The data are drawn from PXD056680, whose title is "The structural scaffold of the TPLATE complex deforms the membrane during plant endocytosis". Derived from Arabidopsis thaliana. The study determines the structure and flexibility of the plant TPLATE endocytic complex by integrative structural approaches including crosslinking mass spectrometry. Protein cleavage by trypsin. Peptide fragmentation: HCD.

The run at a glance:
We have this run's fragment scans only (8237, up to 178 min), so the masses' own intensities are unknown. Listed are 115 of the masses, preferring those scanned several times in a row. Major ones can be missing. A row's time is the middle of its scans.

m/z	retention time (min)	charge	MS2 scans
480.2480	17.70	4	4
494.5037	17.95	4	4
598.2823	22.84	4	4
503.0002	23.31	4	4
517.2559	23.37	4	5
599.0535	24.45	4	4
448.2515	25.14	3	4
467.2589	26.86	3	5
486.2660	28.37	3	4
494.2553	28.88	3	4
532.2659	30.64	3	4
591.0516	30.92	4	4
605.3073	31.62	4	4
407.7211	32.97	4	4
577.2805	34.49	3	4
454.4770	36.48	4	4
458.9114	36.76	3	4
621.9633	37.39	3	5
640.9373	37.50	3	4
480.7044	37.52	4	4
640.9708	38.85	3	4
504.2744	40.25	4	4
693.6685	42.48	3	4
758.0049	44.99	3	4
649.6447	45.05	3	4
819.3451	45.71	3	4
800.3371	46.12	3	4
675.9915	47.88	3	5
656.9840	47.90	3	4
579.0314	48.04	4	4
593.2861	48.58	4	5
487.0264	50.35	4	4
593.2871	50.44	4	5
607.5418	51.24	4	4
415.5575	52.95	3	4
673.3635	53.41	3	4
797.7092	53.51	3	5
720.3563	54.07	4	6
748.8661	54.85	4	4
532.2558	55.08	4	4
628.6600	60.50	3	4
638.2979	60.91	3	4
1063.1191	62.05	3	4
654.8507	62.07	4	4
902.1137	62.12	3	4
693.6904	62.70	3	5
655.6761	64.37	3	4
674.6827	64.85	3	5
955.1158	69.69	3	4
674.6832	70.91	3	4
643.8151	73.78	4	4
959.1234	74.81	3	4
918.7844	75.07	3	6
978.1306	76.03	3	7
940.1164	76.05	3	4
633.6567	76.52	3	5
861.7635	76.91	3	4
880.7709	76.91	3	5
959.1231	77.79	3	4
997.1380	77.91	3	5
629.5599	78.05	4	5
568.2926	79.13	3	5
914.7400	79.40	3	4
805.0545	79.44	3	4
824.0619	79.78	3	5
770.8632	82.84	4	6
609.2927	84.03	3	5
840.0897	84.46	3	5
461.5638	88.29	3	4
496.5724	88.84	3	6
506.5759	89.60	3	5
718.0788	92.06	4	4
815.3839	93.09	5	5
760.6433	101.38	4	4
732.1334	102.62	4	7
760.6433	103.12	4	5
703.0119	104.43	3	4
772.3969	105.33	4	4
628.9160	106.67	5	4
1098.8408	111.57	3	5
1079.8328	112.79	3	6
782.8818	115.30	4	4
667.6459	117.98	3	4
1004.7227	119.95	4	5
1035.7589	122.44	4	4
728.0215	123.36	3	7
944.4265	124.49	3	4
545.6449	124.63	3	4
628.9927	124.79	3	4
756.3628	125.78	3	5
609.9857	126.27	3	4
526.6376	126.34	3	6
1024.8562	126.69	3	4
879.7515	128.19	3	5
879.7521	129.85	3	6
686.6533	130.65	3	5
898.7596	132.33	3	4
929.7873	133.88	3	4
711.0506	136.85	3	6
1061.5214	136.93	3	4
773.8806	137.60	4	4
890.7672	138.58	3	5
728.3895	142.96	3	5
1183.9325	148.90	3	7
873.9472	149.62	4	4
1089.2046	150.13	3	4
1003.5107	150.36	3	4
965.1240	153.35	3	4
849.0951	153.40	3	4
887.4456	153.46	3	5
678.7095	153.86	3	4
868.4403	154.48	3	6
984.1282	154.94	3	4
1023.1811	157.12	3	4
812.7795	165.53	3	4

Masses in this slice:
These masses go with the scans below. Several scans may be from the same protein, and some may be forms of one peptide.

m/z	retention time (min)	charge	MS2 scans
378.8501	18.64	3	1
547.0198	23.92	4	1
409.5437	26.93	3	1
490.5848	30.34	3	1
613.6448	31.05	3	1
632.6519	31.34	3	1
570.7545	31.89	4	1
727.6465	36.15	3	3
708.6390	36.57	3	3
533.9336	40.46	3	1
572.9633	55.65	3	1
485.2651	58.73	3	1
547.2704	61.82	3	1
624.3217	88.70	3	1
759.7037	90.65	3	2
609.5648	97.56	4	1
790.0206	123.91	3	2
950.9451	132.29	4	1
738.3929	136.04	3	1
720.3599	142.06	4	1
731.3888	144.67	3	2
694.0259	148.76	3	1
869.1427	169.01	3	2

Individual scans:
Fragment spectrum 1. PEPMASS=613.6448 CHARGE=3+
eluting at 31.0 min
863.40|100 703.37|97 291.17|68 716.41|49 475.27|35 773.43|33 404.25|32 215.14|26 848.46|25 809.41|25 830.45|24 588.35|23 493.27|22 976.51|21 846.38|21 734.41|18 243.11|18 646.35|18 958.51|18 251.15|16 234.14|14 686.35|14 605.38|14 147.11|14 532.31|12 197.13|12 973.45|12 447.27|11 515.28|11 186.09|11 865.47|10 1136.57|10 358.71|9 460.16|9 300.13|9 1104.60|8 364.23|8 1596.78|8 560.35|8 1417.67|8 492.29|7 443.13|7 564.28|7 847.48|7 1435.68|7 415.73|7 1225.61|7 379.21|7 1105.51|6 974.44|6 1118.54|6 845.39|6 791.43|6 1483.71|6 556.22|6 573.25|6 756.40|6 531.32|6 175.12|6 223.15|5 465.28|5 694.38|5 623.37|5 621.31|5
Proposed sequence: EILHIQGGQC[Carbamidomethyl]GNQIGSK, 99%
Protein: Tubulin beta-7 chain (TUBB7, P29515) (or a close relative)
Ions assigned:
863.40|100(y8) 703.37|97(y7) 291.17|68(y3) 716.41|49(b6-H2O) 475.27|35(b4-H2O) 773.43|33(b7-H2O) 404.25|32(y4) 215.14|26(a2) 848.46|25(b8) 809.41|25(?) 830.45|24(b8-H2O) 588.35|23(b5-H2O) 493.27|22(b4) 976.51|21(b9) 846.38|21(y8-NH3) 734.41|18(b6) 243.11|18(internal NQ) 646.35|18(y6) 958.51|18(b9-H2O) 251.15|16(internal LH) 234.14|14(y2) 686.35|14(y7-NH3) 605.38|14(?) 147.11|14(y1) 532.31|12(y5) 197.13|12(?) 973.45|12(y9-H2O) 447.27|11(?) 515.28|11(y5-NH3) 186.09|11(internal QG) 865.47|10(?) 1136.57|10(b10) 358.71|9(b6-H2O++) 460.16|9(internal QC[Carbamidomethyl]GN) 300.13|9(internal GNQ) 1104.60|8(?) 364.23|8(internal ILH) 1596.78|8(y15) 560.35|8(?) 1417.67|8(b13-H2O) 492.29|7(internal LHIQ) 443.13|7(?) 564.28|7(?) 847.48|7(?) 1435.68|7(b13) 415.73|7(b8-H2O++) 1225.61|7(?) 379.21|7(internal HIQ) 1105.51|6(y11) 974.44|6(y9-NH3) 1118.54|6(b10-H2O) 845.39|6(y8-H2O) 791.43|6(b7) 1483.71|6(y14) 556.22|6(?) 573.25|6(?) 756.40|6(?) 531.32|6(?) 175.12|6(?) 223.15|5(internal LH-CO) 465.28|5(a4) 694.38|5(?) 623.37|5(?) 621.31|5(?)

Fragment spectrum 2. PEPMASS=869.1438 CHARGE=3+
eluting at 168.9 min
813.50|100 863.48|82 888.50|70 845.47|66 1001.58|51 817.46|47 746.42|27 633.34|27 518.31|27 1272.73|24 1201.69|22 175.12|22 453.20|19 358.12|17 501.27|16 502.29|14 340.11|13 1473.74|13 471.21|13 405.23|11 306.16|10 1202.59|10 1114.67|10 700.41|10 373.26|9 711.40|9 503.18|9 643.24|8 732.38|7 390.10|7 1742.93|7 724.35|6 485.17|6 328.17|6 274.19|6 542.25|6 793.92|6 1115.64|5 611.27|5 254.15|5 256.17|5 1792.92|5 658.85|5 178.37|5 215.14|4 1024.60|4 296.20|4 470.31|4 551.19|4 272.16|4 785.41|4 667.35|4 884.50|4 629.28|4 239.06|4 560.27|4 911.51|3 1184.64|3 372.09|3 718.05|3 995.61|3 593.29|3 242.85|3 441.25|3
Proposed sequence: TSSISAGPGRSDTIASLLAALMEVVR via the M+3 peak, 90%
Protein: SH3 domain-containing protein (TASH3, F4IL68)
Ions assigned:
813.50|100(?) 863.48|82(?) 888.50|70(y8) 845.47|66(?) 1001.58|51(y9) 817.46|47(y7) 746.42|27(y6) 633.34|27(y5) 518.31|27(?) 1272.73|24(y12) 1201.69|22(y11) 175.12|22(y1) 453.20|19(?) 358.12|17(?) 501.27|16(?) 502.29|14(y4) 340.11|13(?) 1473.74|13(?) 471.21|13(?) 405.23|11(?) 306.16|10(?) 1202.59|10(?) 1114.67|10(y10) 700.41|10(?) 373.26|9(y3) 711.40|9(?) 503.18|9(?) 643.24|8(?) 732.38|7(?) 390.10|7(?) 1742.93|7(?) 724.35|6(?) 485.17|6(?) 328.17|6(?) 274.19|6(y2) 542.25|6(?) 793.92|6(?) 1115.64|5(?) 611.27|5(?) 254.15|5(internal ISA-H2O) 256.17|5(internal LAA) 1792.92|5(?) 658.85|5(?) 178.37|5(?) 215.14|4(?) 1024.60|4(?) 296.20|4(?) 470.31|4(?) 551.19|4(?) 272.16|4(internal ISA) 785.41|4(?) 667.35|4(?) 884.50|4(?) 629.28|4(?) 239.06|4(?) 560.27|4(?) 911.51|3(?) 1184.64|3(?) 372.09|3(?) 718.05|3(?) 995.61|3(?) 593.29|3(?) 242.85|3(?) 441.25|3(?)

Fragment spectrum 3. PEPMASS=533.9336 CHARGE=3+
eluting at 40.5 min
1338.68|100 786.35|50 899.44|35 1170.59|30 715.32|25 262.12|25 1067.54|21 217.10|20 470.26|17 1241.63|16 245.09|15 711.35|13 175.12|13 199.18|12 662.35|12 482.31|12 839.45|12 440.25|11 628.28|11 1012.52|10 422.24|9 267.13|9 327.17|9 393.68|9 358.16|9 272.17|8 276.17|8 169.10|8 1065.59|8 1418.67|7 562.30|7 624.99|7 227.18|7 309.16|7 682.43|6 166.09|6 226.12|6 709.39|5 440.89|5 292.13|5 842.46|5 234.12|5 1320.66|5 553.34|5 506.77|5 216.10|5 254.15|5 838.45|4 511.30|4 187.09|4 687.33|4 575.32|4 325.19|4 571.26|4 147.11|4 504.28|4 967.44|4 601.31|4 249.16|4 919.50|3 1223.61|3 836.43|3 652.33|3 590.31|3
Proposed sequence: FNPAGTLIASGSH[Carbamidomethyl]DR, 65%; or FNPAGTLIASGSHD[Carbamidomethyl]R, 10%
Too few site-determining ions to place the modification firmly.
Protein: At2g43770 (At2g43770, O22826), if the peptide is right
Ions assigned for the leading candidate:
1338.68|100(y13) 786.35|50(y7) 899.44|35(y8) 1170.59|30(y11) 715.32|25(y6) 262.12|25(b2) 1067.54|21(?) 217.10|20(?) 470.26|17(?) 1241.63|16(y12) 245.09|15(b2-NH3) 711.35|13(?) 175.12|13(y1) 199.18|12(internal LI-CO) 662.35|12(?) 482.31|12(?) 839.45|12(?) 440.25|11(internal PAGTL) 628.28|11(y5) 1012.52|10(y9) 422.24|9(?) 267.13|9(?) 327.17|9(internal PAGT) 393.68|9(y7++) 358.16|9(y6++) 272.17|8(?) 276.17|8(?) 169.10|8(internal PA) 1065.59|8(?) 1418.67|7(?) 562.30|7(?) 624.99|7(?) 227.18|7(internal LI) 309.16|7(?) 682.43|6(?) 166.09|6(?) 226.12|6(internal PAG) 709.39|5(?) 440.89|5(?) 292.13|5(?) 842.46|5(?) 234.12|5(a2) 1320.66|5(y13-H2O) 553.34|5(internal PAGTLI) 506.77|5(y9++) 216.10|5(internal ASG) 254.15|5(?) 838.45|4(?) 511.30|4(?) 187.09|4(?) 687.33|4(?) 575.32|4(?) 325.19|4(?) 571.26|4(y4) 147.11|4(?) 504.28|4(?) 967.44|4(?) 601.31|4(?) 249.16|4(?) 919.50|3(?) 1223.61|3(y12-H2O) 836.43|3(?) 652.33|3(?) 590.31|3(?)

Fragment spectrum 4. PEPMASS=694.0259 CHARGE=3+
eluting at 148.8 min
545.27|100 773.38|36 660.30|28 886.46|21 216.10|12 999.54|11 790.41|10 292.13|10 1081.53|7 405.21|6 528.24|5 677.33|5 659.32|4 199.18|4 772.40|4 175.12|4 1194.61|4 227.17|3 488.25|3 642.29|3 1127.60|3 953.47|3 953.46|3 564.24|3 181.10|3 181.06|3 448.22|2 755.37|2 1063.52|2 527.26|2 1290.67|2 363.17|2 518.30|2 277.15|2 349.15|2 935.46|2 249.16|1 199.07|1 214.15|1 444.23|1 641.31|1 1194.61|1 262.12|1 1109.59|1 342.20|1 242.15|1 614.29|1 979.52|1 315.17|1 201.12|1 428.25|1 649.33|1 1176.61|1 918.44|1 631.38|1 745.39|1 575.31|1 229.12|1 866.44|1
Proposed sequence: SQFNSILYQLLLDPSE[Carbamidomethyl]R, 85%
Protein: SH3 domain-containing protein (TASH3, F4IL68)
Ions assigned:
545.27|100(y4) 773.38|36(y6) 660.30|28(y5) 886.46|21(y7) 216.10|12(b2) 999.54|11(y8) 790.41|10(b7) 292.13|10(internal YQ) 1081.53|7(b9) 405.21|6(internal LYQ) 528.24|5(y4-NH3) 677.33|5(b6) 659.32|4(b6-H2O) 199.18|4(internal IL-CO) 772.40|4(b7-H2O) 175.12|4(y1) 1194.61|4(?) 227.17|3(internal IL) 488.25|3(?) 642.29|3(?) 1127.60|3(y9) 953.47|3(b8) 953.46|3(?) 564.24|3(b5) 181.10|3(y2++) 181.06|3(?) 448.22|2(y3) 755.37|2(y6-H2O) 1063.52|2(b9-H2O) 527.26|2(y4-H2O) 1290.67|2(y10) 363.17|2(b3) 518.30|2(internal ILYQ) 277.15|2(internal LY) 349.15|2(internal FNS) 935.46|2(b8-H2O) 249.16|1(internal LY-CO) 199.07|1(b2-NH3) 214.15|1(internal QL-CO) 444.23|1(?) 641.31|1(?) 1194.61|1(b10) 262.12|1(internal FN) 1109.59|1(y9-H2O) 342.20|1(internal LLD) 242.15|1(internal QL) 614.29|1(?) 979.52|1(?) 315.17|1(internal NSI) 201.12|1(internal SI) 428.25|1(internal NSIL) 649.33|1(a6) 1176.61|1(b10-H2O) 918.44|1(?) 631.38|1(?) 745.39|1(?) 575.31|1(?) 229.12|1(internal LD) 866.44|1(?)

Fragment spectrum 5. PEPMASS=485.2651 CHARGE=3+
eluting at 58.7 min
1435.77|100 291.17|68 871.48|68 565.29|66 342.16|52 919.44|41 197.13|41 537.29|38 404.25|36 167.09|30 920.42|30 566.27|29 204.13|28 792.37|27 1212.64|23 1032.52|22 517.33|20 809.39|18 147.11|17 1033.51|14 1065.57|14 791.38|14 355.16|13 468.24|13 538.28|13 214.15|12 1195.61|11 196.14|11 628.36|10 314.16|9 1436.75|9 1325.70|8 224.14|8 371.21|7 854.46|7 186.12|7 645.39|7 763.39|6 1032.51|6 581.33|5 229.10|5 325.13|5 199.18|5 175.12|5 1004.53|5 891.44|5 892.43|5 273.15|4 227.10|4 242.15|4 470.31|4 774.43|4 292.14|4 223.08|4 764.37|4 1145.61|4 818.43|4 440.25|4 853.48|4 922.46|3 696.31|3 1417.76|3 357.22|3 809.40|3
Proposed sequence: QLFH[Carbamidomethyl]PEQLISGK, 90%
Protein: Tubulin alpha-2 chain (TUBA2, B9DGT7) (or a close relative)
Ions assigned:
1435.77|100(?) 291.17|68(y3) 871.48|68(y8) 565.29|66(b4-H2O) 342.16|52(internal FH[Carbamidomethyl]) 919.44|41(b7-H2O) 197.13|41(?) 537.29|38(?) 404.25|36(y4) 167.09|30(?) 920.42|30(b7-NH3) 566.27|29(b4-NH3) 204.13|28(y2) 792.37|27(b6-NH3) 1212.64|23(y10) 1032.52|22(b8-H2O) 517.33|20(y5) 809.39|18(b6) 147.11|17(y1) 1033.51|14(b8-NH3) 1065.57|14(y9) 791.38|14(b6-H2O) 355.16|13(internal PEQ) 468.24|13(internal PEQL) 538.28|13(?) 214.15|12(a2) 1195.61|11(y10-NH3) 196.14|11(?) 628.36|10(y6-NH3) 314.16|9(internal FH[Carbamidomethyl]-CO) 1436.75|9(?) 1325.70|8(?) 224.14|8(b2-H2O) 371.21|7(b3-H2O) 854.46|7(y8-NH3) 186.12|7(y2-H2O) 645.39|7(y6) 763.39|6(?) 1032.51|6(?) 581.33|5(internal PEQLI) 229.10|5(?) 325.13|5(?) 199.18|5(?) 175.12|5(?) 1004.53|5(?) 891.44|5(?) 892.43|5(?) 273.15|4(y3-H2O) 227.10|4(internal PE) 242.15|4(b2) 470.31|4(?) 774.43|4(y7) 292.14|4(internal H[Carbamidomethyl]P) 223.08|4(?) 764.37|4(?) 1145.61|4(b9-H2O) 818.43|4(?) 440.25|4(?) 853.48|4(y8-H2O) 922.46|3(?) 696.31|3(?) 1417.76|3(?) 357.22|3(?) 809.40|3(?)

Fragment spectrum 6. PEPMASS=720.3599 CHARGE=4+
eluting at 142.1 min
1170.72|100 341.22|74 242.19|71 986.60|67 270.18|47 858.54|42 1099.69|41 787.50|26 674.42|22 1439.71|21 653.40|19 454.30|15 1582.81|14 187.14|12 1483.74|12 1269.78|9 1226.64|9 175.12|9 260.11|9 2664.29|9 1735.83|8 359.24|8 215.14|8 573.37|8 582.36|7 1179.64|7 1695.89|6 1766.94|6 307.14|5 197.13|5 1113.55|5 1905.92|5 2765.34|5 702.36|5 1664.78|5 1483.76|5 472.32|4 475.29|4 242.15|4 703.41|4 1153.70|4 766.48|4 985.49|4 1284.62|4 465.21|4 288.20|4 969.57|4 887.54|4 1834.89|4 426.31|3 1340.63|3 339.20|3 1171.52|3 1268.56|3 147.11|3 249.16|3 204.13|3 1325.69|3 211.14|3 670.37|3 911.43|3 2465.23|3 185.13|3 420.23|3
Proposed sequence: LTAEETEH[Carbamidomethyl]MALQAAVLQEWHILC[Carbamidomethyl]K, 20%; or LTAE[Carbamidomethyl]ETEHMALQAAVLQEWHILC[Carbamidomethyl]K, 5%; or LTAEE[Carbamidomethyl]TEHMALQAAVLQEWHILC[Carbamidomethyl]K, 5%
Too few site-determining ions to place the modification firmly.
Protein: Protein TPLATE (TPLATE, F4J8D3), if the peptide is right
Ions assigned for the leading candidate:
1170.72|100(?) 341.22|74(?) 242.19|71(?) 986.60|67(?) 270.18|47(?) 858.54|42(?) 1099.69|41(?) 787.50|26(?) 674.42|22(?) 1439.71|21(precursor++) 653.40|19(?) 454.30|15(?) 1582.81|14(?) 187.14|12(a2) 1483.74|12(?) 1269.78|9(?) 1226.64|9(y9) 175.12|9(?) 260.11|9(?) 2664.29|9(y22) 1735.83|8(?) 359.24|8(?) 215.14|8(b2) 573.37|8(?) 582.36|7(?) 1179.64|7(?) 1695.89|6(?) 1766.94|6(?) 307.14|5(y2) 197.13|5(b2-H2O) 1113.55|5(y8) 1905.92|5(?) 2765.34|5(y23) 702.36|5(y17+++) 1664.78|5(?) 1483.76|5(?) 472.32|4(?) 475.29|4(?) 242.15|4(?) 703.41|4(?) 1153.70|4(?) 766.48|4(?) 985.49|4(y7) 1284.62|4(?) 465.21|4(?) 288.20|4(?) 969.57|4(?) 887.54|4(?) 1834.89|4(?) 426.31|3(?) 1340.63|3(?) 339.20|3(?) 1171.52|3(?) 1268.56|3(?) 147.11|3(y1) 249.16|3(?) 204.13|3(?) 1325.69|3(y10) 211.14|3(?) 670.37|3(y5) 911.43|3(b23+++) 2465.23|3(?) 185.13|3(?) 420.23|3(y3)

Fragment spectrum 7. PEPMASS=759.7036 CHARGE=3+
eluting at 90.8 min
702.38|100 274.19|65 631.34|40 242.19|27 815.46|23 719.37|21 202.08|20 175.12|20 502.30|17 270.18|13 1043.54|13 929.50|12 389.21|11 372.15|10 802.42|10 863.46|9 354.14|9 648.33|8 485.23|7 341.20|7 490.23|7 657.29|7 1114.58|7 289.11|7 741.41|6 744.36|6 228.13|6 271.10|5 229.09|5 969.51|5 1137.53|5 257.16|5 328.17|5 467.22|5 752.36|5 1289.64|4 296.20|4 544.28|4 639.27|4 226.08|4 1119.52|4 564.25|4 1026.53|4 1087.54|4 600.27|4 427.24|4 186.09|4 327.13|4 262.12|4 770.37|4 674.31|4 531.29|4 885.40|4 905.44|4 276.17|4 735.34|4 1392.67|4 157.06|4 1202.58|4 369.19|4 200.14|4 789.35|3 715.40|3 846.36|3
Proposed sequence: SNSTLNGLDSSSANNLAELDVR, 99%
Protein: Protein kinase domain-containing protein (At1g16270, A0A5S9UQU0)
Ions assigned:
702.38|100(y6) 274.19|65(y2) 631.34|40(y5) 242.19|27(?) 815.46|23(y7) 719.37|21(?) 202.08|20(b2) 175.12|20(y1) 502.30|17(y4) 270.18|13(?) 1043.54|13(y9) 929.50|12(y8) 389.21|11(y3) 372.15|10(b4-H2O) 802.42|10(?) 863.46|9(?) 354.14|9(?) 648.33|8(?) 485.23|7(b5-H2O) 341.20|7(?) 490.23|7(?) 657.29|7(b7-NH3) 1114.58|7(y10) 289.11|7(b3) 741.41|6(?) 744.36|6(?) 228.13|6(internal LN) 271.10|5(b3-H2O) 229.09|5(internal NN) 969.51|5(?) 1137.53|5(?) 257.16|5(y2-NH3) 328.17|5(?) 467.22|5(?) 752.36|5(?) 1289.64|4(?) 296.20|4(?) 544.28|4(?) 639.27|4(?) 226.08|4(?) 1119.52|4(?) 564.25|4(?) 1026.53|4(?) 1087.54|4(?) 600.27|4(b6-NH3) 427.24|4(?) 186.09|4(internal AN) 327.13|4(?) 262.12|4(?) 770.37|4(b8-NH3) 674.31|4(b7) 531.29|4(?) 885.40|4(b9-NH3) 905.44|4(?) 276.17|4(?) 735.34|4(?) 1392.67|4(?) 157.06|4(?) 1202.58|4(?) 369.19|4(?) 200.14|4(internal LN-CO) 789.35|3(?) 715.40|3(?) 846.36|3(?)

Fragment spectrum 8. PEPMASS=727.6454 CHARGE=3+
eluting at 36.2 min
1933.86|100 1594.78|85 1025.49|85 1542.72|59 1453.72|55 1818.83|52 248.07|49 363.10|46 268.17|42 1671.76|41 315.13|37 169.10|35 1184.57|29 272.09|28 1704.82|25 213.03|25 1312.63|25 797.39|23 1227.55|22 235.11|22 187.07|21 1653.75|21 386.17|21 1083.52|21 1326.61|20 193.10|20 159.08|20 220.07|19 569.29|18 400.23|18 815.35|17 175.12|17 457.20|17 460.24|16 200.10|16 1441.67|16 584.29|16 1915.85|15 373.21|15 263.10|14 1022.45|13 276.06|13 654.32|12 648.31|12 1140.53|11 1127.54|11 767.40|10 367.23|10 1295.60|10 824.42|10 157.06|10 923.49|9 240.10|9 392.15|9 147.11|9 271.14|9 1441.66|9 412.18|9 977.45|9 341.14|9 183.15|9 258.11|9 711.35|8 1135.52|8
Proposed sequence: SC[Carbamidomethyl]DFETEQTC[Carbamidomethyl]GLHSPEKR, 75%
Ions assigned:
1933.86|100(y16) 1594.78|85(?) 1025.49|85(?) 1542.72|59(y13) 1453.72|55(?) 1818.83|52(y15) 248.07|49(b2) 363.10|46(b3) 268.17|42(?) 1671.76|41(y14) 315.13|37(?) 169.10|35(?) 1184.57|29(y10) 272.09|28(?) 1704.82|25(?) 213.03|25(?) 1312.63|25(y11) 797.39|23(?) 1227.55|22(?) 235.11|22(?) 187.07|21(?) 1653.75|21(y14-H2O) 386.17|21(?) 1083.52|21(y9) 1326.61|20(?) 193.10|20(?) 159.08|20(?) 220.07|19(a2) 569.29|18(?) 400.23|18(?) 815.35|17(?) 175.12|17(y1) 457.20|17(?) 460.24|16(?) 200.10|16(?) 1441.67|16(y12) 584.29|16(y10-NH3++) 1915.85|15(y16-H2O) 373.21|15(?) 263.10|14(?) 1022.45|13(?) 276.06|13(?) 654.32|12(?) 648.31|12(y11-NH3++) 1140.53|11(?) 1127.54|11(?) 767.40|10(?) 367.23|10(?) 1295.60|10(y11-NH3) 824.42|10(?) 157.06|10(?) 923.49|9(y8) 240.10|9(?) 392.15|9(?) 147.11|9(?) 271.14|9(?) 1441.66|9(?) 412.18|9(?) 977.45|9(?) 341.14|9(?) 183.15|9(?) 258.11|9(?) 711.35|8(?) 1135.52|8(?)

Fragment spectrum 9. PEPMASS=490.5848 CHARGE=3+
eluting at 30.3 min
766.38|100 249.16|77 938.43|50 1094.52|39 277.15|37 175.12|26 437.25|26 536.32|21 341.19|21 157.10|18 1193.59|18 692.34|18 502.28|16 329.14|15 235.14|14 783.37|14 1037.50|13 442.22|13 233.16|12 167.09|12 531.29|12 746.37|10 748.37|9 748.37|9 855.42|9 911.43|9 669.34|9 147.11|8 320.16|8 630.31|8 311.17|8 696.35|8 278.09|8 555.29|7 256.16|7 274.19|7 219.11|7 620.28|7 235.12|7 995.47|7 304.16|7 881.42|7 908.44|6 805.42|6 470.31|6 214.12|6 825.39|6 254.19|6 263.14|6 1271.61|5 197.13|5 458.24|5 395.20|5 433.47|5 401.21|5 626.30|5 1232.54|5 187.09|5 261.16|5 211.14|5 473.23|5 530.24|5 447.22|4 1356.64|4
Proposed sequence: LYVGVGDPNVDH[Carbamidomethyl]K, 90%
Protein: Endoglucanase (C24_LOCUS6067, A0A5S9WTR0)
Ions assigned:
766.38|100(y6) 249.16|77(a2) 938.43|50(y8) 1094.52|39(y10) 277.15|37(b2) 175.12|26(?) 437.25|26(?) 536.32|21(?) 341.19|21(y2) 157.10|18(internal VG) 1193.59|18(y11) 692.34|18(?) 502.28|16(?) 329.14|15(internal NVD) 235.14|14(internal YV-CO) 783.37|14(?) 1037.50|13(y9) 442.22|13(?) 233.16|12(?) 167.09|12(?) 531.29|12(?) 746.37|10(?) 748.37|9(?) 748.37|9(y6-H2O) 855.42|9(?) 911.43|9(?) 669.34|9(y5) 147.11|8(y1) 320.16|8(internal YVG) 630.31|8(?) 311.17|8(internal PNV) 696.35|8(?) 278.09|8(?) 555.29|7(y4) 256.16|7(internal VGV) 274.19|7(?) 219.11|7(?) 620.28|7(internal PNVDH[Carbamidomethyl]) 235.12|7(?) 995.47|7(?) 304.16|7(?) 881.42|7(y7) 908.44|6(?) 805.42|6(?) 470.31|6(?) 214.12|6(internal NV) 825.39|6(?) 254.19|6(?) 263.14|6(internal YV) 1271.61|5(?) 197.13|5(?) 458.24|5(?) 395.20|5(?) 433.47|5(?) 401.21|5(?) 626.30|5(?) 1232.54|5(?) 187.09|5(?) 261.16|5(?) 211.14|5(?) 473.23|5(?) 530.24|5(?) 447.22|4(?) 1356.64|4(y12)

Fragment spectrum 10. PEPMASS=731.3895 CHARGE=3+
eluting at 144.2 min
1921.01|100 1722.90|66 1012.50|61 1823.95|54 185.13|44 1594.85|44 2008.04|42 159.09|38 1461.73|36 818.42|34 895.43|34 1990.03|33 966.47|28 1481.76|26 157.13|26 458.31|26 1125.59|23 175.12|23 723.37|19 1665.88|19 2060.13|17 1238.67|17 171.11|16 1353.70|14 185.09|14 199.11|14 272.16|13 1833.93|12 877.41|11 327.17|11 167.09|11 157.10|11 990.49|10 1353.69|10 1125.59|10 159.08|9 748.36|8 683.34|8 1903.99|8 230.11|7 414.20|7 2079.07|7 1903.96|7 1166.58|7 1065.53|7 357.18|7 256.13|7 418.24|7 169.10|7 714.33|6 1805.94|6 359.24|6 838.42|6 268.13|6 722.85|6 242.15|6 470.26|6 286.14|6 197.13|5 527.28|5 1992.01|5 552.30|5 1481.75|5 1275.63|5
Proposed sequence: LASPTGALQDILH[Carbamidomethyl]MNDVLAR, 90%
Protein: SH3 domain-containing protein (TASH3, F4IL68)
Ions assigned:
1921.01|100(y17) 1722.90|66(y15) 1012.50|61(y8) 1823.95|54(y16) 185.13|44(b2) 1594.85|44(y13) 2008.04|42(y18) 159.09|38(?) 1461.73|36(?) 818.42|34(y7) 895.43|34(?) 1990.03|33(y18-H2O) 966.47|28(?) 1481.76|26(?) 157.13|26(a2) 458.31|26(y4) 1125.59|23(y9) 175.12|23(y1) 723.37|19(?) 1665.88|19(y14) 2060.13|17(?) 1238.67|17(y10) 171.11|16(internal PT-CO) 1353.70|14(?) 185.09|14(internal SP) 199.11|14(internal PT) 272.16|13(b3) 1833.93|12(b17) 877.41|11(?) 327.17|11(internal PTGA) 167.09|11(?) 157.10|11(internal SP-CO) 990.49|10(?) 1353.69|10(y11) 1125.59|10(?) 159.08|9(internal AS) 748.36|8(?) 683.34|8(?) 1903.99|8(?) 230.11|7(internal TGA) 414.20|7(?) 2079.07|7(y19) 1903.96|7(y17-NH3) 1166.58|7(?) 1065.53|7(?) 357.18|7(internal LQD) 256.13|7(internal ASP) 418.24|7(?) 169.10|7(?) 714.33|6(?) 1805.94|6(y16-H2O) 359.24|6(y3) 838.42|6(?) 268.13|6(internal SPT-H2O) 722.85|6(?) 242.15|6(internal LQ) 470.26|6(b5) 286.14|6(internal SPT) 197.13|5(?) 527.28|5(b6) 1992.01|5(?) 552.30|5(internal ILH[Carbamidomethyl]M) 1481.75|5(y12) 1275.63|5(?)

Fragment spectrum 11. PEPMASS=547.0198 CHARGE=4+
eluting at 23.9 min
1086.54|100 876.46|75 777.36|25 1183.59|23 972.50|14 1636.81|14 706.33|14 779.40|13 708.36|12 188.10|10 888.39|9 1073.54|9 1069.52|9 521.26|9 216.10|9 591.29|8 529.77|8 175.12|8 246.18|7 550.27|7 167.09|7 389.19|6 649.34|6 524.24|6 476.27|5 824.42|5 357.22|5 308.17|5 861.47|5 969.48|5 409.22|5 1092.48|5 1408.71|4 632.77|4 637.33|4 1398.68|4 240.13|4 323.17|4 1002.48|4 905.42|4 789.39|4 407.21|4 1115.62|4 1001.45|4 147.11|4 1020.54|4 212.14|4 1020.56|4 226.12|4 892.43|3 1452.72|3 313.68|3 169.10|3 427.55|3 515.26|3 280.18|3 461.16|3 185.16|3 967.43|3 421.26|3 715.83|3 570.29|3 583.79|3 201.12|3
Proposed sequence: [Carbamidomethyl]-HILATNHQNPPQADDTEVK, 55%; or H[Carbamidomethyl]ILATNHQNPPQADDTEVK, 20%
Too few site-determining ions to place the modification firmly.
Protein: Protein kinase domain-containing protein (At1g16270, A0A5S9UQU0), if the peptide is right
Ions assigned for the leading candidate:
1086.54|100(b9) 876.46|75(?) 777.36|25(y7) 1183.59|23(b10) 972.50|14(b8) 1636.81|14(?) 706.33|14(y6) 779.40|13(?) 708.36|12(?) 188.10|10(internal TN-CO) 888.39|9(y8-NH3) 1073.54|9(?) 1069.52|9(b9-NH3) 521.26|9(?) 216.10|9(internal TN) 591.29|8(y5) 529.77|8(?) 175.12|8(?) 246.18|7(y2) 550.27|7(y10++) 167.09|7(a1) 389.19|6(?) 649.34|6(?) 524.24|6(?) 476.27|5(y4) 824.42|5(?) 357.22|5(?) 308.17|5(b2) 861.47|5(?) 969.48|5(?) 409.22|5(?) 1092.48|5(?) 1408.71|4(b12) 632.77|4(?) 637.33|4(?) 1398.68|4(?) 240.13|4(?) 323.17|4(internal PPQ) 1002.48|4(y9) 905.42|4(y8) 789.39|4(?) 407.21|4(?) 1115.62|4(?) 1001.45|4(?) 147.11|4(y1) 1020.54|4(?) 212.14|4(?) 1020.56|4(?) 226.12|4(internal PQ) 892.43|3(?) 1452.72|3(?) 313.68|3(?) 169.10|3(?) 427.55|3(b11+++) 515.26|3(?) 280.18|3(a2) 461.16|3(?) 185.16|3(?) 967.43|3(?) 421.26|3(b3) 715.83|3(?) 570.29|3(?) 583.79|3(b10-NH3++) 201.12|3(?)

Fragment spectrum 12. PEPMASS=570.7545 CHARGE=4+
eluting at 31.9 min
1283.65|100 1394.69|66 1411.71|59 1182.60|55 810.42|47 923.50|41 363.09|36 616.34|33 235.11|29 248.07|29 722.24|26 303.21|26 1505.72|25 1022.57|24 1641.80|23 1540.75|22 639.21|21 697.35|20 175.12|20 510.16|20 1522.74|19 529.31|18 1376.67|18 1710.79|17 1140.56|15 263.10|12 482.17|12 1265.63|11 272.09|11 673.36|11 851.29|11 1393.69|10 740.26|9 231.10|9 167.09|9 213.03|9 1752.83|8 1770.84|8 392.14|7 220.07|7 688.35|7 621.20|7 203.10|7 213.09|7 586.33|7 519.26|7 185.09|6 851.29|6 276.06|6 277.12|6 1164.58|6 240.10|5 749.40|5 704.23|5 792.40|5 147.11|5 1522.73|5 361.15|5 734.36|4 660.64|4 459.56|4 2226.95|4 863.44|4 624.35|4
Proposed sequence: SC[Carbamidomethyl]DFETEQTC[Carbamidomethyl]VLH[Carbamidomethyl]SPEKR, 70%
Protein: Transducin/WD40 repeat-like superfamily protein (AN1_LOCUS15418, A0A654FHP1), if the peptide is right
Ions assigned:
1283.65|100(y10) 1394.69|66(y11-NH3) 1411.71|59(y11) 1182.60|55(y9) 810.42|47(y6) 923.50|41(y7) 363.09|36(b3) 616.34|33(y5) 235.11|29(internal DF-CO) 248.07|29(b2) 722.24|26(b6-H2O) 303.21|26(y2) 1505.72|25(?) 1022.57|24(y8) 1641.80|23(y13) 1540.75|22(y12) 639.21|21(b5) 697.35|20(y11-H2O++) 175.12|20(y1) 510.16|20(b4) 1522.74|19(y12-H2O) 529.31|18(y4) 1376.67|18(?) 1710.79|17(?) 1140.56|15(?) 263.10|12(internal DF) 482.17|12(a4) 1265.63|11(y10-H2O) 272.09|11(?) 673.36|11(?) 851.29|11(b7-H2O) 1393.69|10(y11-H2O) 740.26|9(b6) 231.10|9(internal ET) 167.09|9(?) 213.03|9(?) 1752.83|8(y14-H2O) 1770.84|8(y14) 392.14|7(internal DFE) 220.07|7(a2) 688.35|7(?) 621.20|7(b5-H2O) 203.10|7(internal ET-CO) 213.09|7(internal ET-H2O) 586.33|7(?) 519.26|7(?) 185.09|6(internal SP) 851.29|6(?) 276.06|6(internal C[Carbamidomethyl]D) 277.12|6(internal FE) 1164.58|6(y9-H2O) 240.10|5(?) 749.40|5(?) 704.23|5(?) 792.40|5(y6-H2O) 147.11|5(?) 1522.73|5(?) 361.15|5(internal TC[Carbamidomethyl]V) 734.36|4(?) 660.64|4(?) 459.56|4(?) 2226.95|4(?) 863.44|4(?) 624.35|4(?)

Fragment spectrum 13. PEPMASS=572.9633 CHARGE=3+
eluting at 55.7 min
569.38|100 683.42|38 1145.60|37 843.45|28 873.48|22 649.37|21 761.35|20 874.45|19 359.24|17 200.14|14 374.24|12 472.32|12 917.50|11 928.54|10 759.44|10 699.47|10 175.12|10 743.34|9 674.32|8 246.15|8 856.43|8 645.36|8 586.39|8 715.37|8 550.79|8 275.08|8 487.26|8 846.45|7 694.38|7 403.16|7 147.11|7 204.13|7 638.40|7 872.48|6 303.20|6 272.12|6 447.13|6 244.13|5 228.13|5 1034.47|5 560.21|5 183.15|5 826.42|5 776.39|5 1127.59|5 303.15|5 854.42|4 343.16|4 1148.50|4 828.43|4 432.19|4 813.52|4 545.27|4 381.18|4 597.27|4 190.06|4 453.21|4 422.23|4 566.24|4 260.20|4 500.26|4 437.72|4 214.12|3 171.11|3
Proposed sequence: [Carbamyl]-MKELESLC[Carbamidomethyl]NPIIAR, 80%
Protein: Heat shock 70 kDa protein 4 (HSP70-4, Q9LHA8), if the peptide is right
Ions assigned:
569.38|100(y5) 683.42|38(y6) 1145.60|37(?) 843.45|28(y7) 873.48|22(?) 649.37|21(?) 761.35|20(b6) 874.45|19(?) 359.24|17(y3) 200.14|14(?) 374.24|12(?) 472.32|12(y4) 917.50|11(?) 928.54|10(?) 759.44|10(?) 699.47|10(?) 175.12|10(y1) 743.34|9(b6-H2O) 674.32|8(b5) 246.15|8(y2) 856.43|8(?) 645.36|8(?) 586.39|8(?) 715.37|8(?) 550.79|8(?) 275.08|8(internal C[Carbamidomethyl]N) 487.26|8(?) 846.45|7(?) 694.38|7(?) 403.16|7(?) 147.11|7(?) 204.13|7(?) 638.40|7(?) 872.48|6(?) 303.20|6(?) 272.12|6(?) 447.13|6(?) 244.13|5(?) 228.13|5(?) 1034.47|5(b8) 560.21|5(?) 183.15|5(?) 826.42|5(y7-NH3) 776.39|5(?) 1127.59|5(?) 303.15|5(b2) 854.42|4(?) 343.16|4(?) 1148.50|4(b9) 828.43|4(?) 432.19|4(b3) 813.52|4(?) 545.27|4(b4) 381.18|4(b6++) 597.27|4(?) 190.06|4(?) 453.21|4(?) 422.23|4(y7++) 566.24|4(b9-NH3++) 260.20|4(?) 500.26|4(?) 437.72|4(b7++) 214.12|3(?) 171.11|3(?)

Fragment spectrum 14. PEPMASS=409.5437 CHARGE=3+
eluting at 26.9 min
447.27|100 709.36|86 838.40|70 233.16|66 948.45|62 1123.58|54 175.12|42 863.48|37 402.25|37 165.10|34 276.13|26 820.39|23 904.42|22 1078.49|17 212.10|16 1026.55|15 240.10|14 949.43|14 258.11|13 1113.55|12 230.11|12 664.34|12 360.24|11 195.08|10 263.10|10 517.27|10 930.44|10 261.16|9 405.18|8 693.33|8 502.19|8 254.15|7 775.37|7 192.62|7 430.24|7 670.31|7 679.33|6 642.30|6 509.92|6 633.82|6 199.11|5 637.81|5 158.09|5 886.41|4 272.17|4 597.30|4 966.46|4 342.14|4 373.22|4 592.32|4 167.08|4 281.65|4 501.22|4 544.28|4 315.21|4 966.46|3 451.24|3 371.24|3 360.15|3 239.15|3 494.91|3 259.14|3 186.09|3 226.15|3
Proposed sequence: LFQEFDSK[Carbamidomethyl]R, 90%
Protein: Protein TPLATE (TPLATE, F4J8D3)
Ions assigned:
447.27|100(y3) 709.36|86(y5) 838.40|70(y6) 233.16|66(a2) 948.45|62(y7-H2O) 1123.58|54(?) 175.12|42(y1) 863.48|37(?) 402.25|37(?) 165.10|34(?) 276.13|26(internal FQ) 820.39|23(y6-H2O) 904.42|22(?) 1078.49|17(?) 212.10|16(?) 1026.55|15(?) 240.10|14(internal QE-H2O) 949.43|14(y7-NH3) 258.11|13(internal QE) 1113.55|12(?) 230.11|12(internal QE-CO) 664.34|12(?) 360.24|11(y2) 195.08|10(?) 263.10|10(internal FD) 517.27|10(?) 930.44|10(?) 261.16|9(b2) 405.18|8(internal FQE) 693.33|8(?) 502.19|8(?) 254.15|7(?) 775.37|7(?) 192.62|7(?) 430.24|7(y3-NH3) 670.31|7(?) 679.33|6(?) 642.30|6(?) 509.92|6(?) 633.82|6(?) 199.11|5(?) 637.81|5(?) 158.09|5(y1-NH3) 886.41|4(?) 272.17|4(?) 597.30|4(?) 966.46|4(y7) 342.14|4(?) 373.22|4(?) 592.32|4(?) 167.08|4(?) 281.65|4(y4++) 501.22|4(?) 544.28|4(y4-H2O) 315.21|4(?) 966.46|3(?) 451.24|3(?) 371.24|3(?) 360.15|3(?) 239.15|3(?) 494.91|3(?) 259.14|3(?) 186.09|3(?) 226.15|3(?)

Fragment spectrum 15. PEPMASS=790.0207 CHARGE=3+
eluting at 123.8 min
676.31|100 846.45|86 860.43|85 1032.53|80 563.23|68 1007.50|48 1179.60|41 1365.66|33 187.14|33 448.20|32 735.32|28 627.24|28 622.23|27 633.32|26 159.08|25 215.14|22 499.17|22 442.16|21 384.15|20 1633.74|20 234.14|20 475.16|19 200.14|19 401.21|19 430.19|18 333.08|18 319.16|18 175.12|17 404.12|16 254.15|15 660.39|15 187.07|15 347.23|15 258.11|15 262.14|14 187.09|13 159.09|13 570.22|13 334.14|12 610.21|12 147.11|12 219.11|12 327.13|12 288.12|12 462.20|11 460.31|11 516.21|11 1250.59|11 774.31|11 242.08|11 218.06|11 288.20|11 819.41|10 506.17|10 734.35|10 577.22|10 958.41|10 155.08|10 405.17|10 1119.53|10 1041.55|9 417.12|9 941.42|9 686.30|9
Proposed sequence: GC[Carbamidomethyl]DAAFIGPNDDQFAILDE[Carbamidomethyl]DK, 40%; or GC[Carbamidomethyl]DAAFIGPNDDQFAILDED[Carbamidomethyl]K, 35%
Too few site-determining ions to place the modification firmly.
Protein: Transducin/WD40 repeat-like superfamily protein (AN1_LOCUS15418, A0A654FHP1), if the peptide is right
Ions assigned for the leading candidate:
676.31|100(y5) 846.45|86(?) 860.43|85(y7) 1032.53|80(?) 563.23|68(y4) 1007.50|48(y8) 1179.60|41(?) 1365.66|33(?) 187.14|33(?) 448.20|32(y3) 735.32|28(b7) 627.24|28(?) 622.23|27(b6) 633.32|26(?) 159.08|25(?) 215.14|22(?) 499.17|22(?) 442.16|21(internal PNDD) 384.15|20(internal GPND) 1633.74|20(y14) 234.14|20(?) 475.16|19(b5) 200.14|19(?) 401.21|19(?) 430.19|18(y3-H2O) 333.08|18(b3) 319.16|18(?) 175.12|17(?) 404.12|16(b4) 254.15|15(?) 660.39|15(?) 187.07|15(?) 347.23|15(?) 258.11|15(internal DAA) 262.14|14(y2) 187.09|13(?) 159.09|13(?) 570.22|13(internal PNDDQ) 334.14|12(?) 610.21|12(?) 147.11|12(y1) 219.11|12(?) 327.13|12(internal PND) 288.12|12(?) 462.20|11(internal DQFA) 460.31|11(?) 516.21|11(?) 1250.59|11(y10) 774.31|11(?) 242.08|11(?) 218.06|11(b2) 288.20|11(?) 819.41|10(?) 506.17|10(?) 734.35|10(?) 577.22|10(?) 958.41|10(?) 155.08|10(?) 405.17|10(internal DAAF) 1119.53|10(?) 1041.55|9(?) 417.12|9(internal DE[Carbamidomethyl]D) 941.42|9(?) 686.30|9(?)

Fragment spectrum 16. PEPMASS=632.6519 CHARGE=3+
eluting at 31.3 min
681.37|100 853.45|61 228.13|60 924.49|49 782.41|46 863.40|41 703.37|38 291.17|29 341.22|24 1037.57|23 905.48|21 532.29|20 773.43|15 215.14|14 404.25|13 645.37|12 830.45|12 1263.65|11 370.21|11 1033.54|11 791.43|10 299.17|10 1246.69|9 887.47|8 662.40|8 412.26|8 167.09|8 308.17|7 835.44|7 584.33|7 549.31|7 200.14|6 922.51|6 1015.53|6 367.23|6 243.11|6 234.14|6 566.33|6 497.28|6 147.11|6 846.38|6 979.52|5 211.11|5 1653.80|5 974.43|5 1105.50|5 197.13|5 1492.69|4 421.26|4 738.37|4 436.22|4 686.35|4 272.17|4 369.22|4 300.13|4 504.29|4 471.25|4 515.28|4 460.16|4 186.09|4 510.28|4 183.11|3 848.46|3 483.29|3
Against scan 1, the neutral mass is about 57.02 Da heavier. Shared peaks include that scan's y1, y2, y3, y4, y7, y8 and y11. Shifted by that mass: that scan's b6 to 791.43, b7 to 848.46, b8 to 905.48, b9 to 1033.54, b13 to 1492.69.
Proposed sequence: EILH[Carbamidomethyl]IQGGQC[Carbamidomethyl]GNQIGSK, 60%; or E[Carbamidomethyl]ILHIQGGQC[Carbamidomethyl]GNQIGSK, 10%
Too few site-determining ions to place the modification firmly.
Protein: Tubulin beta-7 chain (TUBB7, P29515) (or a close relative), if the peptide is right
Ions assigned for the leading candidate:
681.37|100(?) 853.45|61(?) 228.13|60(?) 924.49|49(?) 782.41|46(?) 863.40|41(y8) 703.37|38(y7) 291.17|29(y3) 341.22|24(?) 1037.57|23(?) 905.48|21(b8) 532.29|20(b4-H2O) 773.43|15(b6-H2O) 215.14|14(a2) 404.25|13(y4) 645.37|12(b5-H2O) 830.45|12(b7-H2O) 1263.65|11(?) 370.21|11(?) 1033.54|11(b9) 791.43|10(b6) 299.17|10(internal IQG) 1246.69|9(?) 887.47|8(b8-H2O) 662.40|8(?) 412.26|8(?) 167.09|8(?) 308.17|7(?) 835.44|7(?) 584.33|7(?) 549.31|7(?) 200.14|6(?) 922.51|6(?) 1015.53|6(b9-H2O) 367.23|6(?) 243.11|6(internal QGG) 234.14|6(y2) 566.33|6(?) 497.28|6(?) 147.11|6(y1) 846.38|6(y8-NH3) 979.52|5(?) 211.11|5(?) 1653.80|5(y15) 974.43|5(y9-NH3) 1105.50|5(y11) 197.13|5(?) 1492.69|4(b13) 421.26|4(internal ILH[Carbamidomethyl]) 738.37|4(?) 436.22|4(?) 686.35|4(y7-NH3) 272.17|4(?) 369.22|4(?) 300.13|4(internal GNQ) 504.29|4(?) 471.25|4(?) 515.28|4(y5-NH3) 460.16|4(internal QC[Carbamidomethyl]GN) 186.09|4(?) 510.28|4(?) 183.11|3(?) 848.46|3(b7) 483.29|3(?)

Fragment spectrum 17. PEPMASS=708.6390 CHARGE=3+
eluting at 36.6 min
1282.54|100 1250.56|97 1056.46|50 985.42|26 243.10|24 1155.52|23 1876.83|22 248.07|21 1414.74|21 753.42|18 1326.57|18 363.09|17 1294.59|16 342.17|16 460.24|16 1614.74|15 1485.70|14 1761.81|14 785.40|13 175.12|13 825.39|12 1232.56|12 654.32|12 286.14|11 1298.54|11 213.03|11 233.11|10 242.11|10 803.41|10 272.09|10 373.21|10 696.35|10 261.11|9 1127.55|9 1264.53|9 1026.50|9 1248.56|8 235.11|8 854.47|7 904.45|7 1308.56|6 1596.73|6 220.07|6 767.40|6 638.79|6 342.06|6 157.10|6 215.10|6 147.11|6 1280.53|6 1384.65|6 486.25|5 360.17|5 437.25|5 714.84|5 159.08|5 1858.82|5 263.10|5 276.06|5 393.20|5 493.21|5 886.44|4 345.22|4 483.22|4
Proposed sequence: SC[Carbamidomethyl]DFETEQTC[Carbamidomethyl]VLH[Carbamidomethyl]SPEK, 90%
Protein: Transducin/WD40 repeat-like superfamily protein (AN1_LOCUS15418, A0A654FHP1)
Ions assigned:
1282.54|100(?) 1250.56|97(?) 1056.46|50(?) 985.42|26(?) 243.10|24(?) 1155.52|23(?) 1876.83|22(y15) 248.07|21(b2) 1414.74|21(?) 753.42|18(?) 1326.57|18(?) 363.09|17(b3) 1294.59|16(?) 342.17|16(?) 460.24|16(y4) 1614.74|15(y13) 1485.70|14(y12) 1761.81|14(y14) 785.40|13(?) 175.12|13(?) 825.39|12(?) 1232.56|12(?) 654.32|12(y5) 286.14|11(?) 1298.54|11(?) 213.03|11(?) 233.11|10(?) 242.11|10(?) 803.41|10(?) 272.09|10(?) 373.21|10(y3) 696.35|10(?) 261.11|9(?) 1127.55|9(y9) 1264.53|9(?) 1026.50|9(y8) 1248.56|8(?) 235.11|8(?) 854.47|7(?) 904.45|7(?) 1308.56|6(?) 1596.73|6(y13-H2O) 220.07|6(a2) 767.40|6(y6) 638.79|6(?) 342.06|6(?) 157.10|6(?) 215.10|6(?) 147.11|6(y1) 1280.53|6(?) 1384.65|6(y11) 486.25|5(?) 360.17|5(?) 437.25|5(?) 714.84|5(?) 159.08|5(?) 1858.82|5(y15-H2O) 263.10|5(?) 276.06|5(?) 393.20|5(?) 493.21|5(?) 886.44|4(?) 345.22|4(?) 483.22|4(?)

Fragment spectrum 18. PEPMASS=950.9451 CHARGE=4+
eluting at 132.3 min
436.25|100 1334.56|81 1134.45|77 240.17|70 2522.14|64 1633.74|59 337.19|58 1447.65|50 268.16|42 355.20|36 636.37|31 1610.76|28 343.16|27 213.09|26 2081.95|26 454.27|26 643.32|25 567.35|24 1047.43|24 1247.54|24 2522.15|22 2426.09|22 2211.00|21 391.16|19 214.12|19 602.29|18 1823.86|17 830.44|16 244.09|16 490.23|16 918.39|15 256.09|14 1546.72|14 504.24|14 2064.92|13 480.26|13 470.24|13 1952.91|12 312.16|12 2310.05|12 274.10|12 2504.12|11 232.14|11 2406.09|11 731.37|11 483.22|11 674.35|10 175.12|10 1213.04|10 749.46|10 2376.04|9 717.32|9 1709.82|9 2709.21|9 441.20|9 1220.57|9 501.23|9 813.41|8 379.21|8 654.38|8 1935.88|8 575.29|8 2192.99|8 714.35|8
Proposed sequence: unknown

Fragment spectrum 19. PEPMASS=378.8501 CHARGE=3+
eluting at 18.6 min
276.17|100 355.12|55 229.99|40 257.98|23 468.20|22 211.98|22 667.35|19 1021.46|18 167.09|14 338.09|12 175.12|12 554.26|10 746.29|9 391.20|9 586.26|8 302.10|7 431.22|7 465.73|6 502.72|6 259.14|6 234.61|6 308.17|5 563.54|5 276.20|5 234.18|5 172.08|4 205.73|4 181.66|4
Proposed sequence: LC[Carbamidomethyl]H[Carbamidomethyl]IYDTR, 85%
Protein: Protein TPLATE (TPLATE, F4J8D3)
Ions assigned:
276.17|100(y2) 355.12|55(internal C[Carbamidomethyl]H[Carbamidomethyl]) 229.99|40(?) 257.98|23(?) 468.20|22(b3) 211.98|22(?) 667.35|19(y5) 1021.46|18(y7) 167.09|14(?) 338.09|12(?) 175.12|12(y1) 554.26|10(y4) 746.29|9(?) 391.20|9(y3) 586.26|8(internal H[Carbamidomethyl]IYD) 302.10|7(?) 431.22|7(y6++) 465.73|6(?) 502.72|6(y7-NH3++) 259.14|6(y2-NH3) 234.61|6(b3++) 308.17|5(internal H[Carbamidomethyl]I) 563.54|5(?) 276.20|5(?) 234.18|5(?) 172.08|4(?) 205.73|4(?) 181.66|4(?)

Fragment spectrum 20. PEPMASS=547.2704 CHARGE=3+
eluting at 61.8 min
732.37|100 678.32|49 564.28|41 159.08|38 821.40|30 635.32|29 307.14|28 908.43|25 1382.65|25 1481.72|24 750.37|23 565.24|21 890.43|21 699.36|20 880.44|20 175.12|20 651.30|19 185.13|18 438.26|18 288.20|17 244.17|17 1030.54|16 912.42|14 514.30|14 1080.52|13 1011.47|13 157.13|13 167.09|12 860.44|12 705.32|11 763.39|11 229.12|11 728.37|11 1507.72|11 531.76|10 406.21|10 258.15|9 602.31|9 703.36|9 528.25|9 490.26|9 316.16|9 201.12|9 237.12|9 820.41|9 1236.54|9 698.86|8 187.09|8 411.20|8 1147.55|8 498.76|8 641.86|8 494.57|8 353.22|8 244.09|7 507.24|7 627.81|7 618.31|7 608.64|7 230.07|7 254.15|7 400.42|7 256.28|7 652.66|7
Proposed sequence: SAVEEIVASPASAVC[Carbamidomethyl]K, carrying a sodium ion in place of a proton (+21.982 Da) at an undetermined site, 90%
Protein: Protein TPLATE (TPLATE, F4J8D3)
Ions assigned:
732.37|100(y7) 678.32|49(?) 564.28|41(y5) 159.08|38(b2) 821.40|30(b8) 635.32|29(y6) 307.14|28(y2) 908.43|25(b9) 1382.65|25(y13) 1481.72|24(y14) 750.37|23(b7) 565.24|21(?) 890.43|21(y9) 699.36|20(?) 880.44|20(a9) 175.12|20(?) 651.30|19(b6) 185.13|18(?) 438.26|18(?) 288.20|17(?) 244.17|17(?) 1030.54|16(?) 912.42|14(?) 514.30|14(?) 1080.52|13(?) 1011.47|13(?) 157.13|13(?) 167.09|12(?) 860.44|12(?) 705.32|11(?) 763.39|11(?) 229.12|11(?) 728.37|11(?) 1507.72|11(?) 531.76|10(?) 406.21|10(y3) 258.15|9(b3) 602.31|9(?) 703.36|9(?) 528.25|9(?) 490.26|9(?) 316.16|9(?) 201.12|9(?) 237.12|9(?) 820.41|9(?) 1236.54|9(?) 698.86|8(?) 187.09|8(?) 411.20|8(?) 1147.55|8(?) 498.76|8(?) 641.86|8(?) 494.57|8(?) 353.22|8(?) 244.09|7(?) 507.24|7(?) 627.81|7(?) 618.31|7(?) 608.64|7(?) 230.07|7(?) 254.15|7(?) 400.42|7(?) 256.28|7(?) 652.66|7(?)

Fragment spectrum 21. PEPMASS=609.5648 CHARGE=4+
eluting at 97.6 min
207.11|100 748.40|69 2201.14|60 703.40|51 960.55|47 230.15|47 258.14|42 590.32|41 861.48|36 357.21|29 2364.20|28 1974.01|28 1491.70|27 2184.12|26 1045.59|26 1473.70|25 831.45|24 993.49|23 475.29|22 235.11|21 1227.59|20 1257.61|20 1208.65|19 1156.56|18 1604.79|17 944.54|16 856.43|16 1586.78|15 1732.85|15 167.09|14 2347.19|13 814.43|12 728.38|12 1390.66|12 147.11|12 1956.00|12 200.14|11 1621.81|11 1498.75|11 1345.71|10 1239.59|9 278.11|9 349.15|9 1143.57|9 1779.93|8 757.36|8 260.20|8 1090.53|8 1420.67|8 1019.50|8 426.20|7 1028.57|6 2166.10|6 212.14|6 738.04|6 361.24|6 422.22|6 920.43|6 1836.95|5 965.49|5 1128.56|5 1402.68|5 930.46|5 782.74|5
Proposed sequence: AYNIH[Carbamidomethyl]TYAVHYTLQLDNTIK, 70%
Protein: Transducin/WD40 repeat-like superfamily protein (AN1_LOCUS15418, A0A654FHP1), if the peptide is right
Ions assigned:
207.11|100(a2) 748.40|69(?) 2201.14|60(y18) 703.40|51(y6) 960.55|47(?) 230.15|47(?) 258.14|42(?) 590.32|41(y5) 861.48|36(?) 357.21|29(?) 2364.20|28(y19) 1974.01|28(y16) 1491.70|27(b12) 2184.12|26(y18-NH3) 1045.59|26(y9) 1473.70|25(b12-H2O) 831.45|24(?) 993.49|23(?) 475.29|22(y4) 235.11|21(b2) 1227.59|20(b10) 1257.61|20(?) 1208.65|19(y10) 1156.56|18(?) 1604.79|17(b13) 944.54|16(y8) 856.43|16(?) 1586.78|15(b13-H2O) 1732.85|15(b14) 167.09|14(?) 2347.19|13(y19-NH3) 814.43|12(y7-NH3) 728.38|12(?) 1390.66|12(b11) 147.11|12(y1) 1956.00|12(y16-H2O) 200.14|11(?) 1621.81|11(?) 1498.75|11(?) 1345.71|10(y11) 1239.59|9(?) 278.11|9(internal YN) 349.15|9(b3) 1143.57|9(?) 1779.93|8(y15) 757.36|8(b6) 260.20|8(y2) 1090.53|8(b9) 1420.67|8(?) 1019.50|8(?) 426.20|7(?) 1028.57|6(y9-NH3) 2166.10|6(?) 212.14|6(?) 738.04|6(?) 361.24|6(y3) 422.22|6(internal NIH[Carbamidomethyl]) 920.43|6(b7) 1836.95|5(?) 965.49|5(?) 1128.56|5(?) 1402.68|5(?) 930.46|5(?) 782.74|5(?)

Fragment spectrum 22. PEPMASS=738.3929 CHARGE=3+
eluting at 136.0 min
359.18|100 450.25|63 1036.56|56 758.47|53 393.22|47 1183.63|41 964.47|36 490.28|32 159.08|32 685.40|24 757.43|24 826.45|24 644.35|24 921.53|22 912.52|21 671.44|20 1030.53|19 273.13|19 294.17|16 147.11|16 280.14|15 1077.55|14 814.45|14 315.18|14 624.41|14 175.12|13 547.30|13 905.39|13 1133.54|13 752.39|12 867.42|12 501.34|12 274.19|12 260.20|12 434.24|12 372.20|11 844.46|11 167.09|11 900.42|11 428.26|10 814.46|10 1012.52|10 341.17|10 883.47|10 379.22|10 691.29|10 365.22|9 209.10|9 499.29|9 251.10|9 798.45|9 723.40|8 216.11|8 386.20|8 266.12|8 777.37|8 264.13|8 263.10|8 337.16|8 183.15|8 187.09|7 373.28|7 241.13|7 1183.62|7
Proposed sequence: H[Carbamidomethyl]AALPPLGSEFDYSGLQIIK, 65%
Protein: RAF-like serine/threonine-protein kinase 20 (RAF20, Q9SAJ2), if the peptide is right
Ions assigned:
359.18|100(?) 450.25|63(b4) 1036.56|56(y9) 758.47|53(y7) 393.22|47(?) 1183.63|41(y10) 964.47|36(?) 490.28|32(?) 159.08|32(?) 685.40|24(?) 757.43|24(b7) 826.45|24(?) 644.35|24(b6) 921.53|22(y8) 912.52|21(?) 671.44|20(y6) 1030.53|19(b10) 273.13|19(?) 294.17|16(?) 147.11|16(y1) 280.14|15(?) 1077.55|14(?) 814.45|14(?) 315.18|14(?) 624.41|14(?) 175.12|13(?) 547.30|13(b5) 905.39|13(?) 1133.54|13(?) 752.39|12(?) 867.42|12(?) 501.34|12(y4) 274.19|12(?) 260.20|12(y2) 434.24|12(?) 372.20|11(?) 844.46|11(?) 167.09|11(a1) 900.42|11(?) 428.26|10(?) 814.46|10(b8) 1012.52|10(b10-H2O) 341.17|10(?) 883.47|10(b9-H2O) 379.22|10(b7++) 691.29|10(?) 365.22|9(?) 209.10|9(?) 499.29|9(?) 251.10|9(?) 798.45|9(?) 723.40|8(?) 216.11|8(?) 386.20|8(internal SGLQ) 266.12|8(b2) 777.37|8(?) 264.13|8(?) 263.10|8(?) 337.16|8(b3) 183.15|8(?) 187.09|7(?) 373.28|7(y3) 241.13|7(?) 1183.62|7(?)

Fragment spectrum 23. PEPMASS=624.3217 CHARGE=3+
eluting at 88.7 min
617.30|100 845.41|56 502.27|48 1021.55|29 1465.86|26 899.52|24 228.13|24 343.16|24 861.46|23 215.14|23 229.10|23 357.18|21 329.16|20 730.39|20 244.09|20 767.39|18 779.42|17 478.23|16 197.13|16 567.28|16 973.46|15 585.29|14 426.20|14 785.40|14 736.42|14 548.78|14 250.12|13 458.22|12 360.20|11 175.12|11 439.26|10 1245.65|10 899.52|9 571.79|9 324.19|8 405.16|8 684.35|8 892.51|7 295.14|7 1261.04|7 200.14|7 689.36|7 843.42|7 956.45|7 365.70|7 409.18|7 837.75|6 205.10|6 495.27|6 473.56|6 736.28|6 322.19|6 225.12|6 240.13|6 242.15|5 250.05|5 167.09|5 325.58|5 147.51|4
Proposed sequence: EIVQDVTLQDLDAANAR, 99%
Protein: RuvB-like protein 1 (RIN1, Q9FMR9)
Ions assigned:
617.30|100(y6) 845.41|56(y8) 502.27|48(y5) 1021.55|29(?) 1465.86|26(?) 899.52|24(?) 228.13|24(internal VQ) 343.16|24(internal VQD) 861.46|23(?) 215.14|23(a2) 229.10|23(?) 357.18|21(internal LQD) 329.16|20(?) 730.39|20(y7) 244.09|20(internal QD) 767.39|18(b7-H2O) 779.42|17(?) 478.23|16(y9-H2O++) 197.13|16(?) 567.28|16(b5-H2O) 973.46|15(y9) 585.29|14(b5) 426.20|14(?) 785.40|14(b7) 736.42|14(?) 548.78|14(?) 250.12|13(?) 458.22|12(internal TLQD) 360.20|11(y3) 175.12|11(y1) 439.26|10(?) 1245.65|10(?) 899.52|9(?) 571.79|9(?) 324.19|8(b3-H2O) 405.16|8(?) 684.35|8(b6) 892.51|7(?) 295.14|7(?) 1261.04|7(?) 200.14|7(internal VQ-CO) 689.36|7(?) 843.42|7(?) 956.45|7(y9-NH3) 365.70|7(y7++) 409.18|7(?) 837.75|6(?) 205.10|6(?) 495.27|6(?) 473.56|6(?) 736.28|6(?) 322.19|6(?) 225.12|6(b2-H2O) 240.13|6(?) 242.15|5(internal LQ) 250.05|5(?) 167.09|5(?) 325.58|5(?) 147.51|4(?)

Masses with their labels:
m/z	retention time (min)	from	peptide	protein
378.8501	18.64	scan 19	LC[Carbamidomethyl]H[Carbamidomethyl]IYDTR	TPLATE
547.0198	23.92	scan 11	[Carbamidomethyl]-HILATNHQNPPQADDTEVK (uncertain)	Protein kinase domain-containing protein (A0A5S9UQU0), if the peptide is right
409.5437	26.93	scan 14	LFQEFDSK[Carbamidomethyl]R	TPLATE
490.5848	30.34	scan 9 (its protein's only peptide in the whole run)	LYVGVGDPNVDH[Carbamidomethyl]K	Endoglucanase (A0A5S9WTR0) (rests on one peptide)
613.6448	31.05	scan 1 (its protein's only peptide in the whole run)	EILHIQGGQC[Carbamidomethyl]GNQIGSK	TUBB7 (or a close relative) (rests on one peptide)
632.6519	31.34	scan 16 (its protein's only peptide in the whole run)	EILH[Carbamidomethyl]IQGGQC[Carbamidomethyl]GNQIGSK (uncertain)	TUBB7 (or a close relative), if the peptide is right (rests on one peptide)
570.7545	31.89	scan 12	SC[Carbamidomethyl]DFETEQTC[Carbamidomethyl]VLH[Carbamidomethyl]SPEKR (uncertain)	Transducin/WD40 repeat-like superfamily protein (A0A654FHP1), if the peptide is right
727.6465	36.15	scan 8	SC[Carbamidomethyl]DFETEQTC[Carbamidomethyl]GLHSPEKR (uncertain)	-
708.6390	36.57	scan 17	SC[Carbamidomethyl]DFETEQTC[Carbamidomethyl]VLH[Carbamidomethyl]SPEK	Transducin/WD40 repeat-like superfamily protein (A0A654FHP1)
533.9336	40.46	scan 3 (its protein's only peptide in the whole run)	FNPAGTLIASGSH[Carbamidomethyl]DR (uncertain)	At2g43770 (O22826), if the peptide is right (rests on one peptide)
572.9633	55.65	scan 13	[Carbamyl]-MKELESLC[Carbamidomethyl]NPIIAR (uncertain)	HSP70-4, if the peptide is right
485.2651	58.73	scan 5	QLFH[Carbamidomethyl]PEQLISGK	TUBA2 (or a close relative)
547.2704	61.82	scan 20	SAVEEIVASPASAVC[Carbamidomethyl]K, carrying a sodium ion in place of a proton (+21.982 Da) at an undetermined site	TPLATE
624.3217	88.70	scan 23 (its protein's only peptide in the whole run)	EIVQDVTLQDLDAANAR	RIN1 (rests on one peptide)
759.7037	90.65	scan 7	SNSTLNGLDSSSANNLAELDVR	Protein kinase domain-containing protein (A0A5S9UQU0)
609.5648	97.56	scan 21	AYNIH[Carbamidomethyl]TYAVHYTLQLDNTIK (uncertain)	Transducin/WD40 repeat-like superfamily protein (A0A654FHP1), if the peptide is right
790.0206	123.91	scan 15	GC[Carbamidomethyl]DAAFIGPNDDQFAILDE[Carbamidomethyl]DK (only a guess)	Transducin/WD40 repeat-like superfamily protein (A0A654FHP1), if the peptide is right
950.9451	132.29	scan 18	unassigned	-
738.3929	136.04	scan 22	H[Carbamidomethyl]AALPPLGSEFDYSGLQIIK (uncertain)	RAF20, if the peptide is right
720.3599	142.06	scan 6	LTAEETEH[Carbamidomethyl]MALQAAVLQEWHILC[Carbamidomethyl]K (only a guess)	TPLATE, if the peptide is right
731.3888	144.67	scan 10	LASPTGALQDILH[Carbamidomethyl]MNDVLAR	TASH3
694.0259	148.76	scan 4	SQFNSILYQLLLDPSE[Carbamidomethyl]R	TASH3
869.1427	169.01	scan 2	TSSISAGPGRSDTIASLLAALMEVVR via the M+3 peak	TASH3

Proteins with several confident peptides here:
- Scans 2, 4 and 10: 3 peptides of SH3 domain-containing protein (TASH3, F4IL68). These scans cover residues 348-367, 391-407 and 541-566 of its 1198 residues.
- Scans 14, 19 and 20: 3 peptides of Protein TPLATE (TPLATE, F4J8D3). These scans cover residues 43-58, 191-199 and 536-543 of its 1176 residues. Scan 6 may belong here too.